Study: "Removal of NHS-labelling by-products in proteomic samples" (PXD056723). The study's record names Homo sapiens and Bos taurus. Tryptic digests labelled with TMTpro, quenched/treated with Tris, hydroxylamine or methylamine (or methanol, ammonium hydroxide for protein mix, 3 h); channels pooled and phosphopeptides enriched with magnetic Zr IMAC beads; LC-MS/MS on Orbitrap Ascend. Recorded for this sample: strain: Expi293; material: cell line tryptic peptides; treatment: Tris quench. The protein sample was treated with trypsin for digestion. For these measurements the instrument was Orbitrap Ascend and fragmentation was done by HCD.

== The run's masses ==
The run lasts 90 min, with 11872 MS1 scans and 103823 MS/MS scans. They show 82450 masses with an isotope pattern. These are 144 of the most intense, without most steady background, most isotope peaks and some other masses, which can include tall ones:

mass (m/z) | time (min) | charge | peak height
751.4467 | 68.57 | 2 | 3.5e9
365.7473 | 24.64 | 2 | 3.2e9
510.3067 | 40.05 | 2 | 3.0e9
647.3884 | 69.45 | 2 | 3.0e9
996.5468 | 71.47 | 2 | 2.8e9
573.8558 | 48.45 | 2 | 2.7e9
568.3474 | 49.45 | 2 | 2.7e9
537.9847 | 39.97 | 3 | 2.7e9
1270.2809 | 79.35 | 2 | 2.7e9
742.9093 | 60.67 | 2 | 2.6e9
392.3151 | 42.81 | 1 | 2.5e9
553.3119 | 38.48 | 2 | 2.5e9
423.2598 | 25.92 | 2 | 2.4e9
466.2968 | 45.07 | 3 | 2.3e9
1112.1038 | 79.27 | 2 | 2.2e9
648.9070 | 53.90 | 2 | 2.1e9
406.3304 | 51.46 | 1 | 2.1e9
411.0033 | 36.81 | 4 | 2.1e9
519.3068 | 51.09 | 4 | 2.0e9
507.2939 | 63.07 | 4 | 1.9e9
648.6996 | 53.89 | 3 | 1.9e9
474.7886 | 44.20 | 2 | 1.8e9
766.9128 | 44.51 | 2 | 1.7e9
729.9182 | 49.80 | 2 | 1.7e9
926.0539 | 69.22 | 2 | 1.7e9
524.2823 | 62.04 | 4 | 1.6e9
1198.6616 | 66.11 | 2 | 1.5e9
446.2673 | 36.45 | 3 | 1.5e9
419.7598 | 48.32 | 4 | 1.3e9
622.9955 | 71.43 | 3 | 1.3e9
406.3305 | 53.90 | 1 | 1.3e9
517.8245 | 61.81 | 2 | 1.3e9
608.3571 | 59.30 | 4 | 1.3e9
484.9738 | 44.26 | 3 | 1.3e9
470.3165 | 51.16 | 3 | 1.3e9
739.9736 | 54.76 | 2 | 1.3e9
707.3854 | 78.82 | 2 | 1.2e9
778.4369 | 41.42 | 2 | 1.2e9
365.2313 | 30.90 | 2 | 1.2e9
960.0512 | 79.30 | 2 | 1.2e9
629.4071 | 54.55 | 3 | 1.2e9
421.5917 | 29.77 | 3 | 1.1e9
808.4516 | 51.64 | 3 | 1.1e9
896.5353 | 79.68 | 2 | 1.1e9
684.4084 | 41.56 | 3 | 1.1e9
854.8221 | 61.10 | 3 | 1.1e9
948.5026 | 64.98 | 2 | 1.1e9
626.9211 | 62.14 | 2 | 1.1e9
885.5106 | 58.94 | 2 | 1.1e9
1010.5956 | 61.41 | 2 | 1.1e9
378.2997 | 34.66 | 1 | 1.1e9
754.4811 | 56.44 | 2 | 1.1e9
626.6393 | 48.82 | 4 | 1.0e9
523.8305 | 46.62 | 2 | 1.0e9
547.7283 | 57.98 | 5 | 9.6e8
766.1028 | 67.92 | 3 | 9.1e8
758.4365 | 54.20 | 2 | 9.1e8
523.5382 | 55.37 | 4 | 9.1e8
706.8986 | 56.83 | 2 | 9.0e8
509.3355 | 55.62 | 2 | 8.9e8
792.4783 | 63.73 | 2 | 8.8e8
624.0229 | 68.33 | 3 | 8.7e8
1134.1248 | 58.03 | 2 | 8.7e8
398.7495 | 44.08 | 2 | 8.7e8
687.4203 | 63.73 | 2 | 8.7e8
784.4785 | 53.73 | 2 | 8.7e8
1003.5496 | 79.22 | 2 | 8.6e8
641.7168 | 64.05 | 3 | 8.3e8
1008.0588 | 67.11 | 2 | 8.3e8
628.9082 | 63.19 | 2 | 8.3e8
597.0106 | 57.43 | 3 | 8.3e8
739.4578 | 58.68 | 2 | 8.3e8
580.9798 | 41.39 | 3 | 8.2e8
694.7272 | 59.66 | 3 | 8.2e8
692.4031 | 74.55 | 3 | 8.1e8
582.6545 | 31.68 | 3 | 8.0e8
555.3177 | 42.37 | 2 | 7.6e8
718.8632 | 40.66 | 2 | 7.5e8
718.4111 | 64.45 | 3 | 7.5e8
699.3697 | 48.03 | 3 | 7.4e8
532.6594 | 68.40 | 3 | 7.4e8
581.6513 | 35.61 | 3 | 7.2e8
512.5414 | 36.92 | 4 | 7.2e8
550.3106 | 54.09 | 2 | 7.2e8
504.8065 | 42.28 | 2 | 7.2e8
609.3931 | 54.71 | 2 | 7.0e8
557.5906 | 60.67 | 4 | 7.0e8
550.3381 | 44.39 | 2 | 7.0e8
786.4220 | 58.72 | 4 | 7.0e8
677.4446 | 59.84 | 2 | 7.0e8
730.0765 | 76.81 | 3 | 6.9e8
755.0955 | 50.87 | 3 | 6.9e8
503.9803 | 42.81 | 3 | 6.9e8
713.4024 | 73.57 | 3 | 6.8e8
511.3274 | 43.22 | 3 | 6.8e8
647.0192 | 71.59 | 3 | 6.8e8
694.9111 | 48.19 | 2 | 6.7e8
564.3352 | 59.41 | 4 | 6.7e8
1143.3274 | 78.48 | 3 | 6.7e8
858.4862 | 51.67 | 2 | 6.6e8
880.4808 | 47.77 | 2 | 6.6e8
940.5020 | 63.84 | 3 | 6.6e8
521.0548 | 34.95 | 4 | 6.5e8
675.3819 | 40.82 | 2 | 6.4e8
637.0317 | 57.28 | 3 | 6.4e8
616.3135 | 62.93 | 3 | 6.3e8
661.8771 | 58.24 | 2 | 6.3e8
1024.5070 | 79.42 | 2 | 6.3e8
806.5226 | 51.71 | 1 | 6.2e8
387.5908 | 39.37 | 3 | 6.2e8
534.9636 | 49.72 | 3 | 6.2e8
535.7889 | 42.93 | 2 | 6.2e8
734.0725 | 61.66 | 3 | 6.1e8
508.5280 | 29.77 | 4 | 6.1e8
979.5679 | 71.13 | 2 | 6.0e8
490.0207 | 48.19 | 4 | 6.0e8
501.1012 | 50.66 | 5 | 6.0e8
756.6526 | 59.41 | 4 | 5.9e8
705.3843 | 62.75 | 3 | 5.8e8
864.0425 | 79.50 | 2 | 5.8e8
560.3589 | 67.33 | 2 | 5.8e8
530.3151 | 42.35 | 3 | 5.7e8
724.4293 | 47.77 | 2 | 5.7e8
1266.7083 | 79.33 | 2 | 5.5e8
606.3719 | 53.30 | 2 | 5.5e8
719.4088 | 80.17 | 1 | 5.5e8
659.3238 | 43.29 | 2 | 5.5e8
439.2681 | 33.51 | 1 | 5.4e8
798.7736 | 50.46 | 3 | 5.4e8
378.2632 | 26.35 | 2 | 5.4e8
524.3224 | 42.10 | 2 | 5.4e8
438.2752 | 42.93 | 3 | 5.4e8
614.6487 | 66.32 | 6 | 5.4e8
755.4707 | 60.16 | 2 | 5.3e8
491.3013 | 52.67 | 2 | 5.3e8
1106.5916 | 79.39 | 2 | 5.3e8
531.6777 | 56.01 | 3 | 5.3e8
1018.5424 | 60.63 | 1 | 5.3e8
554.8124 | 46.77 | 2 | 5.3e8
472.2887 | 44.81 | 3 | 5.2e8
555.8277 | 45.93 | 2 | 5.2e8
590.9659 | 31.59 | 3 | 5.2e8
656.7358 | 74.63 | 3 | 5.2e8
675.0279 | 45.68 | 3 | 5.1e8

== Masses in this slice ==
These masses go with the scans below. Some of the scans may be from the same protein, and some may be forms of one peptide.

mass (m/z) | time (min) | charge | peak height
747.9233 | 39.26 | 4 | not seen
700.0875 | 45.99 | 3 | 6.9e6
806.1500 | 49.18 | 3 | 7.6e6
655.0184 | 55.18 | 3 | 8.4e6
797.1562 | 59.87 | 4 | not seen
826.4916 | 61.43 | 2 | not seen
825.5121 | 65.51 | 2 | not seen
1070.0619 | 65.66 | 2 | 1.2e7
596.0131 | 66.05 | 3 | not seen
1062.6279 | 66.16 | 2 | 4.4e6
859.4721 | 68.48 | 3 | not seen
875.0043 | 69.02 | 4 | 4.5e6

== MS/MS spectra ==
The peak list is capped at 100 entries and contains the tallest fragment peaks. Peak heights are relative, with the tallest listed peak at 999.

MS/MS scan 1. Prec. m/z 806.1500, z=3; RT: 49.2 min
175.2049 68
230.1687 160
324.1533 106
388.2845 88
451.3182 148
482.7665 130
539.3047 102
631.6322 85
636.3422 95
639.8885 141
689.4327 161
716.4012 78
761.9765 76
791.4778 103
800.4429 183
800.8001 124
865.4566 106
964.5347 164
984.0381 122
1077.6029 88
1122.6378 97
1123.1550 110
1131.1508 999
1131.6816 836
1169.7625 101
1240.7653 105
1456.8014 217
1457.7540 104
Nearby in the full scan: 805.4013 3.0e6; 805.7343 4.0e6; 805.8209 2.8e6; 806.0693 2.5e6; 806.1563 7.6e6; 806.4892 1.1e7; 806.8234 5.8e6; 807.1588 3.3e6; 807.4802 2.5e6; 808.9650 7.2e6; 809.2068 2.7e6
Ions assigned: 451.3182 = y1 | 1169.7625 = y5 | 1240.7653 = y6 | 636.3422 = b3 | 865.4566 = b5 | 964.5347 = b6 | 1077.6029 = b7
Ranking:
1. (tmtpro)-TTETQVLVASAQK(tmtpro)K(tmtpro) | 99%
Protein: Histidine--tRNA ligase, cytoplasmic (HARS1, P12081)

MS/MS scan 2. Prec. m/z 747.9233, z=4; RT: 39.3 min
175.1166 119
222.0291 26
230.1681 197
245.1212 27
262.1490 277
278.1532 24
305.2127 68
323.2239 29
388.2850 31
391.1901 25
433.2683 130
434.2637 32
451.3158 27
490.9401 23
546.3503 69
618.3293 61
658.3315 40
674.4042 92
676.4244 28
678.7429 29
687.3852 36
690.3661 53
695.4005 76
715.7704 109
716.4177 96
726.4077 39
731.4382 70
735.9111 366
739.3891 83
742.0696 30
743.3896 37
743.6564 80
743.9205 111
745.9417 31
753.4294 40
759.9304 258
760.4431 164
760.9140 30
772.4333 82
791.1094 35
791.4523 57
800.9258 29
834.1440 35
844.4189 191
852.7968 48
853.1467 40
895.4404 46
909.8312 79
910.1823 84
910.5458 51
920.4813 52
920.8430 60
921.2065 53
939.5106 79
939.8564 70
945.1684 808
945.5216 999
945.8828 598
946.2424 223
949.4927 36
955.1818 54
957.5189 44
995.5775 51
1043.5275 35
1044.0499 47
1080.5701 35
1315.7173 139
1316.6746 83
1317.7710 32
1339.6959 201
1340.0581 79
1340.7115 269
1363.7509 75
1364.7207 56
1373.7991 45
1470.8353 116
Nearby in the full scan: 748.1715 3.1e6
Ions assigned: 175.1166 = y1 | 262.1490 = y2 | 391.1901 = y3 | 618.3293 = y5 | 844.4189 = y7 | 687.3852 = y9^2 | 1470.8353 = y10 | 735.9111 = y10^2 | 490.9401 = y10^3 | 753.4294 = y14^3 | 772.4333 = y15^3 | 852.7968 = y17^3 | 433.2683 = b1 | 546.3503 = b2 | 674.4042 = b3 | 731.4382 = b4 | 957.5189 = b6 | 759.9304 = b8^2 | 715.7704 = b11^3 | 909.8312 = b16^3 | 245.1212 = y2-17 | 939.5106 = b6-18 | 743.6564 = prec-17^4 | 716.4177 = internal GPEK(tmtpro) | 305.2127 = intact tag
Ranking:
1. (tmtpro)-QLQGPEK(tmtpro)EPPK(tmtpro)PEQVESR | 99%
Protein: Perilipin-3 (PLIN3, O60664)

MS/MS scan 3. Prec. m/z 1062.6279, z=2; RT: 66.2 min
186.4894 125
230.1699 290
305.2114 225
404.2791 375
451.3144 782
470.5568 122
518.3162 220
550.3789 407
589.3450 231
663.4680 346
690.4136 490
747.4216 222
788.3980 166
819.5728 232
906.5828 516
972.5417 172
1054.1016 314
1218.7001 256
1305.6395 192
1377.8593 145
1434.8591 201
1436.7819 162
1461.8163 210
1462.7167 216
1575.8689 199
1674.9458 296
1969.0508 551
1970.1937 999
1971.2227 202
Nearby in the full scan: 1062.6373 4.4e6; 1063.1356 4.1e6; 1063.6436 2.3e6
Ions assigned: 451.3144 = y1 | 550.3789 = y2 | 663.4680 = y3 | 819.5728 = y5 | 906.5828 = y6 | 1377.8593 = y10 | 1434.8591 = y11 | 404.2791 = b1 | 518.3162 = b2 | 690.4136 = b4 | 747.4216 = b5 | 972.5417 = b7 | 1218.7001 = b9 | 1461.8163 = b12 | 1054.1016 = prec-17^2 | 305.2114 = intact tag
Ranking:
1. (tmtpro)-VNATGPQFVSGVIVK(tmtpro) | 99%
Protein: La-related protein 7 (LARP7, Q4G0J3)

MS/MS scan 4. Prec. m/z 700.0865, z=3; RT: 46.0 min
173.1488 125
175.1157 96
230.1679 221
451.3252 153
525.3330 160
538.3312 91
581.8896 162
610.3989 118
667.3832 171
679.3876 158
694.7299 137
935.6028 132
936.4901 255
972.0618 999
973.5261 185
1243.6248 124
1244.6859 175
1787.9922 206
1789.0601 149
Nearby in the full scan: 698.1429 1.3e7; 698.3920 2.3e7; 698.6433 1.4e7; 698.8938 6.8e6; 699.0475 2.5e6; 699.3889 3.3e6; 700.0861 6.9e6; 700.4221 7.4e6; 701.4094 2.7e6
Ions assigned: 667.3832 = y3 | 936.4901 = y6 | 581.8896 = b5^2 | 610.3989 = b6^2
Ranking:
1. (tmtpro)-LK(tmtpro)AQLGPDESK(tmtpro) | 90%
Protein: Histidine--tRNA ligase, cytoplasmic (HARS1, P12081)

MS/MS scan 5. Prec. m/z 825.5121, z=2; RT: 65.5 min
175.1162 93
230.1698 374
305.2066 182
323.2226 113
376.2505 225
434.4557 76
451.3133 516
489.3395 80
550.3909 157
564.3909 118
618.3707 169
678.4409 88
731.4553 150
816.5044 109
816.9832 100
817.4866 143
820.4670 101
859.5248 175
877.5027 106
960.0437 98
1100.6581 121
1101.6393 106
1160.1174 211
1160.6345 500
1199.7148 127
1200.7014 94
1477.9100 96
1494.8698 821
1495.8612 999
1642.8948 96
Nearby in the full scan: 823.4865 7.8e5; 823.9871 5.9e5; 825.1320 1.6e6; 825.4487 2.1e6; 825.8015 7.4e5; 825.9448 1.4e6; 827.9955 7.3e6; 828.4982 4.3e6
Ions assigned: 451.3133 = y1 | 550.3909 = y2 | 678.4409 = y3 | 376.2505 = b1 | 489.3395 = b2 | 618.3707 = b3 | 731.4553 = b4 | 859.5248 = b5 | 1100.6581 = b7 | 1199.7148 = b8 | 816.5044 = prec-18^2
Ranking:
1. (tmtpro)-AIELQLQVK(tmtpro) | 90%
Protein: RNA polymerase II-associated protein 3 (RPAP3, Q9H6T3)

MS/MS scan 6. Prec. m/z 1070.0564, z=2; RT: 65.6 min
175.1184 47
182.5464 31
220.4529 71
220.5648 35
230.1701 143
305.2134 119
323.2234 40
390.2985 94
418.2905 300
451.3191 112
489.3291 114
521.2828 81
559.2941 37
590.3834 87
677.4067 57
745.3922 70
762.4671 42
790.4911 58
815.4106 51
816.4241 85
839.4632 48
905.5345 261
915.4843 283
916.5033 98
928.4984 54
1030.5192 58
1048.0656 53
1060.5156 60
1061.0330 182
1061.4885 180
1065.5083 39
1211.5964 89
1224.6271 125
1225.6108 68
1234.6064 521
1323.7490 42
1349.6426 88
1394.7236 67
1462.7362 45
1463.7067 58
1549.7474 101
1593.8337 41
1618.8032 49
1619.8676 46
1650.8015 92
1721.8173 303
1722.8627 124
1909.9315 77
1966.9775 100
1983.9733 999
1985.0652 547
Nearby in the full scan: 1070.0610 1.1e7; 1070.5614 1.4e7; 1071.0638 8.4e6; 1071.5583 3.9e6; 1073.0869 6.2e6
Ions assigned: 175.1184 = y1 | 559.2941 = y4 | 745.3922 = y6 | 816.4241 = y7 | 915.4843 = y8 | 1030.5192 = y9 | 1234.6064 = y11 | 1349.6426 = y12 | 1462.7362 = y13 | 1549.7474 = y14 | 1650.8015 = y15 | 1721.8173 = y16 | 418.2905 = b1 | 489.3291 = b2 | 590.3834 = b3 | 677.4067 = b4 | 790.4911 = b5 | 905.5345 = b6 | 1224.6271 = b9 | 1394.7236 = b11 | 390.2985 = a1 | 305.2134 = intact tag
Ranking:
1. (tmtpro)-IATSLDGFDVASVQQQR | 99%
Protein: Perilipin-3 (PLIN3, O60664)

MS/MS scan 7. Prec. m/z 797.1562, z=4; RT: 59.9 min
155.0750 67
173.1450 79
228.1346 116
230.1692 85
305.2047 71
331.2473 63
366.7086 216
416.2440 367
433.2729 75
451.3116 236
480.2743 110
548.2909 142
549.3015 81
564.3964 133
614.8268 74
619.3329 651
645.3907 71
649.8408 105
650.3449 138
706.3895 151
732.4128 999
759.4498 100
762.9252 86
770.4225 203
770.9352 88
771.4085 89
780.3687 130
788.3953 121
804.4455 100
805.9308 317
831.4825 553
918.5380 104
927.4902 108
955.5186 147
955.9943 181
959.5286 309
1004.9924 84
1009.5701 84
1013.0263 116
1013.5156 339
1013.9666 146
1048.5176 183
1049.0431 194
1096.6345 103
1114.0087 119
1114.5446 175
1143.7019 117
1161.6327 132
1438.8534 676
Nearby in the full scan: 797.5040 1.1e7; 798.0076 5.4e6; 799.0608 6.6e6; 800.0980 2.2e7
Ions assigned: 451.3116 = y1 | 645.3907 = y3 | 759.4498 = y4 | 1009.5701 = y6 | 1096.6345 = y7 | 649.8408 = y9^2 | 706.3895 = y10^2 | 770.4225 = y11^2 | 805.9308 = y12^2 | 955.5186 = y15^2 | 1013.0263 = y16^2 | 1048.5176 = y17^2 | 548.2909 = b2 | 619.3329 = b3 | 732.4128 = b4 | 831.4825 = b5 | 959.5286 = b6 | 1161.6327 = b8 | 228.1346 = internal VQ | 650.3449 = y9^2 13C
Ranking:
1. (tmtpro)-ENALVQMADGNQAQLAMSHLNGHK(tmtpro) | 99%
Protein: Polypyrimidine tract-binding protein 1 (PTBP1, P26599)

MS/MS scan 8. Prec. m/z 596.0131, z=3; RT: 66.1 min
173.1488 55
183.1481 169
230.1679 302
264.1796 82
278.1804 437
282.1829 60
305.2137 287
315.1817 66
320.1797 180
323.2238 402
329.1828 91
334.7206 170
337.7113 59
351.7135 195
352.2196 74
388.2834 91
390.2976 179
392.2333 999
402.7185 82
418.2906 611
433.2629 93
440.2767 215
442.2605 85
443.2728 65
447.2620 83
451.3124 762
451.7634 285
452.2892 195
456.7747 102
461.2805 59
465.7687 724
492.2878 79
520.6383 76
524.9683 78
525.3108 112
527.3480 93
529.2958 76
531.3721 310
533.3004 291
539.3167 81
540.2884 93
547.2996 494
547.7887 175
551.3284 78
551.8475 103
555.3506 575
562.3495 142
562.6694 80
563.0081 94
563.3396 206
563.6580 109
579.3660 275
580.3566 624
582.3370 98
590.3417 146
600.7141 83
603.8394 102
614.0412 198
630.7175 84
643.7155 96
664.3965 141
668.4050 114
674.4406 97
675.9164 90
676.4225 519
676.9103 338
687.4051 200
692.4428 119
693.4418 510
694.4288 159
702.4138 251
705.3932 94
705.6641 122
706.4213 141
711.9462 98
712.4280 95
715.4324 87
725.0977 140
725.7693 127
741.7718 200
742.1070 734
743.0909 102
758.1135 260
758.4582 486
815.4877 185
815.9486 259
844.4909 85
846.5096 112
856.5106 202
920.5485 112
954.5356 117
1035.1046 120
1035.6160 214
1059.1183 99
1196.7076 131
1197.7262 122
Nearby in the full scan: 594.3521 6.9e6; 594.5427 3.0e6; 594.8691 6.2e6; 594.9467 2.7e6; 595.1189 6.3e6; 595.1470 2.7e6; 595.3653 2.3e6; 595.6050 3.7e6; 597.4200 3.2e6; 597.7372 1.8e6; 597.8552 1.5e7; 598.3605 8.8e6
Ions assigned: 451.3124 = y1 | 580.3566 = y2 | 693.4418 = y3 | 856.5106 = y4 | 418.2906 = b1 | 531.3721 = b2 | 334.7206 = b3^2 | 392.2333 = b4^2 | 465.7687 = b5^2 | 547.2996 = b6^2 | 603.8394 = b7^2 | 562.3495 = y2-18 | 563.3396 = y2-17 | 676.4225 = y3-17 | 390.2976 = a1 | 590.3417 = prec-17^3 | 305.2137 = intact tag
Ranking:
1. (tmtpro)-ILHDFYIEK(tmtpro) | 99%
Protein: RNA polymerase II-associated protein 3 (RPAP3, Q9H6T3)

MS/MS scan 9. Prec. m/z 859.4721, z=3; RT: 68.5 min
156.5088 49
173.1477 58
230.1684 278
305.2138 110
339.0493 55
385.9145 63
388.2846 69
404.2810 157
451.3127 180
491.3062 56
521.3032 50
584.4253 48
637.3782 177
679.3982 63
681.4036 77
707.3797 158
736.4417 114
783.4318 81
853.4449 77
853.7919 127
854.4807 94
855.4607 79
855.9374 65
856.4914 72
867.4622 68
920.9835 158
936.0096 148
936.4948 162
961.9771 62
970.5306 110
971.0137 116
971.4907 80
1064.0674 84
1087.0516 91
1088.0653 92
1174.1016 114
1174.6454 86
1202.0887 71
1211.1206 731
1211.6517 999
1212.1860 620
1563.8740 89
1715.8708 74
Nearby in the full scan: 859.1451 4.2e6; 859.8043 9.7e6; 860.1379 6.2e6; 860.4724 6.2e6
Ions assigned: 451.3127 = y1 | 637.3782 = y3 | 736.4417 = y4 | 1087.0516 = y13^2 | 404.2810 = b1 | 491.3062 = b2 | 855.4607 = b9^2 | 920.9835 = b10^2 | 970.5306 = b11^2 | 1563.8740 = b8-17 | 853.7919 = prec-17^3 | 305.2138 = intact tag
Ranking:
1. (tmtpro)-VSWEEVK(tmtpro)NEMVGEK(tmtpro) | 90%
Protein: Histidine--tRNA ligase, cytoplasmic (HARS1, P12081)

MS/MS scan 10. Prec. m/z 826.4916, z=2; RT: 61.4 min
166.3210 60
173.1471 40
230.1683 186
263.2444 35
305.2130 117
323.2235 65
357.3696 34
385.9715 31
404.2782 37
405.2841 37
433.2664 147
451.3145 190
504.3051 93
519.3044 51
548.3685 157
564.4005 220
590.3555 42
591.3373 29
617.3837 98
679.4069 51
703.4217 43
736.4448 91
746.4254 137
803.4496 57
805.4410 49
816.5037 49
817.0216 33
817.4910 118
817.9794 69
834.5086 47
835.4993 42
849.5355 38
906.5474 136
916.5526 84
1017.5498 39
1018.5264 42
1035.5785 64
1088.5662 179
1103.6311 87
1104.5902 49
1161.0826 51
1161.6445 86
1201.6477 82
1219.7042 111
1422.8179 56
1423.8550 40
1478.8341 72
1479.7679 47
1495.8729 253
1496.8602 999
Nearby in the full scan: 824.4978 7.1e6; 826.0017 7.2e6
Ions assigned: 451.3145 = y1 | 564.4005 = y2 | 736.4448 = y4 | 849.5355 = y5 | 906.5474 = y6 | 1035.5785 = y7 | 1219.7042 = y9 | 433.2664 = b1 | 504.3051 = b2 | 617.3837 = b3 | 746.4254 = b4 | 803.4496 = b5 | 916.5526 = b6 | 1088.5662 = b8 | 1201.6477 = b9 | 817.4910 = prec-18^2 | 817.9794 = prec-17^2 | 305.2130 = intact tag
Ranking:
1. (tmtpro)-QALEGLGDLK(tmtpro) | 99%
Protein: Histidine--tRNA ligase, cytoplasmic (HARS1, P12081) (or a close relative)

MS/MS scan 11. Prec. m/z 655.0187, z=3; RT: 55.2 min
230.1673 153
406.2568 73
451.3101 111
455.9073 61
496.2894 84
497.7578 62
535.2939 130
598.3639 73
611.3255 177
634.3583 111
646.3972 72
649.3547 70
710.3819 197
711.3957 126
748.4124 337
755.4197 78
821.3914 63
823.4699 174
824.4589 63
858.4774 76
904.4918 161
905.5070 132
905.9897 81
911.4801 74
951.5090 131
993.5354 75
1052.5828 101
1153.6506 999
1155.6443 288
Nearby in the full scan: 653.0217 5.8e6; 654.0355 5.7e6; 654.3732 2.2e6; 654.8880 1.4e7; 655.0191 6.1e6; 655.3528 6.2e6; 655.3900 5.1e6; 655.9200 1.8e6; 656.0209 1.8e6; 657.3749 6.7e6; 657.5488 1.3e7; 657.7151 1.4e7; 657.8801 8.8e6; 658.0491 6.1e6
Ions assigned: 496.2894 = y4 | 611.3255 = y5 | 710.3819 = y6 | 823.4699 = y7 | 1052.5828 = y9 | 406.2568 = b1 | 535.2939 = b2 | 634.3583 = b3 | 748.4124 = b4 | 911.4801 = b5 | 649.3547 = prec-17^3
Ranking:
1. (tmtpro)-TEVNYTQLVDLHAR | 99%
Protein: Phospholipid hydroperoxide glutathione peroxidase GPX4 (GPX4, P36969)

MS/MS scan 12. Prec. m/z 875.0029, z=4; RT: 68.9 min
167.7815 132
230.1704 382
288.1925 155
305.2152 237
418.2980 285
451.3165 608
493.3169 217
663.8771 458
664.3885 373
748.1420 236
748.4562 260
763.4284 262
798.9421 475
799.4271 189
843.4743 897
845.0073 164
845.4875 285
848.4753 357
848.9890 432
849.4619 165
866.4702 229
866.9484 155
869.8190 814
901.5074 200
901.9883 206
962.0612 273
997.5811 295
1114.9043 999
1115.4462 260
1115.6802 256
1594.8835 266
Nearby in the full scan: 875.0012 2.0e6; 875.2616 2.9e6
Ions assigned: 451.3165 = y1 | 493.3169 = b3^2 | 663.8771 = b6^2 | 763.4284 = b8^2 | 798.9421 = b9^2 | 848.4753 = b10^2 | 305.2152 = intact tag
Ranking:
1. (tmtpro)-FK(tmtpro)TPEDAQAVINAYTEINK(tmtpro)K(tmtpro) | 90%
Protein: La-related protein 7 (LARP7, Q4G0J3)

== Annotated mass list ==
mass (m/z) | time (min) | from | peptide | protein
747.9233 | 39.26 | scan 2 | (tmtpro)-QLQGPEK(tmtpro)EPPK(tmtpro)PEQVESR | PLIN3
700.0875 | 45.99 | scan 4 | (tmtpro)-LK(tmtpro)AQLGPDESK(tmtpro) | HARS1
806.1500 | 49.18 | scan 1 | (tmtpro)-TTETQVLVASAQK(tmtpro)K(tmtpro) | HARS1
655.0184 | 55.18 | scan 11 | (tmtpro)-TEVNYTQLVDLHAR | GPX4
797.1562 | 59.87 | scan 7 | (tmtpro)-ENALVQMADGNQAQLAMSHLNGHK(tmtpro) | PTBP1
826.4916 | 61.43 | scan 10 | (tmtpro)-QALEGLGDLK(tmtpro) | HARS1 (or a close relative)
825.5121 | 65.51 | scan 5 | (tmtpro)-AIELQLQVK(tmtpro) | RPAP3
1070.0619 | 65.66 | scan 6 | (tmtpro)-IATSLDGFDVASVQQQR | PLIN3
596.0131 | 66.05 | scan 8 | (tmtpro)-ILHDFYIEK(tmtpro) | RPAP3
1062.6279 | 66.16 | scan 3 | (tmtpro)-VNATGPQFVSGVIVK(tmtpro) | LARP7
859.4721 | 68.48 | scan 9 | (tmtpro)-VSWEEVK(tmtpro)NEMVGEK(tmtpro) | HARS1
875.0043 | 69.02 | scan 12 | (tmtpro)-FK(tmtpro)TPEDAQAVINAYTEINK(tmtpro)K(tmtpro) | LARP7

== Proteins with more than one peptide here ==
- Scans 1, 4, 9 and 10: 4 peptides of Histidine--tRNA ligase, cytoplasmic (HARS1, P12081). These scans cover residues 41-51, 244-257, 294-303 and 406-419 of its 509 residues. 1 of the peptides could also come from a close relative.
- Scans 2 and 6: 2 peptides of Perilipin-3 (PLIN3, O60664). These scans cover residues 214-230 and 308-325 of its 434 residues.
- Scans 3 and 12: 2 peptides of La-related protein 7 (LARP7, Q4G0J3). These scans cover residues 444-458 and 497-516 of its 582 residues.
- Scans 5 and 8: 2 peptides of RNA polymerase II-associated protein 3 (RPAP3, Q9H6T3). These scans cover residues 7-15 and 597-605 of its 665 residues.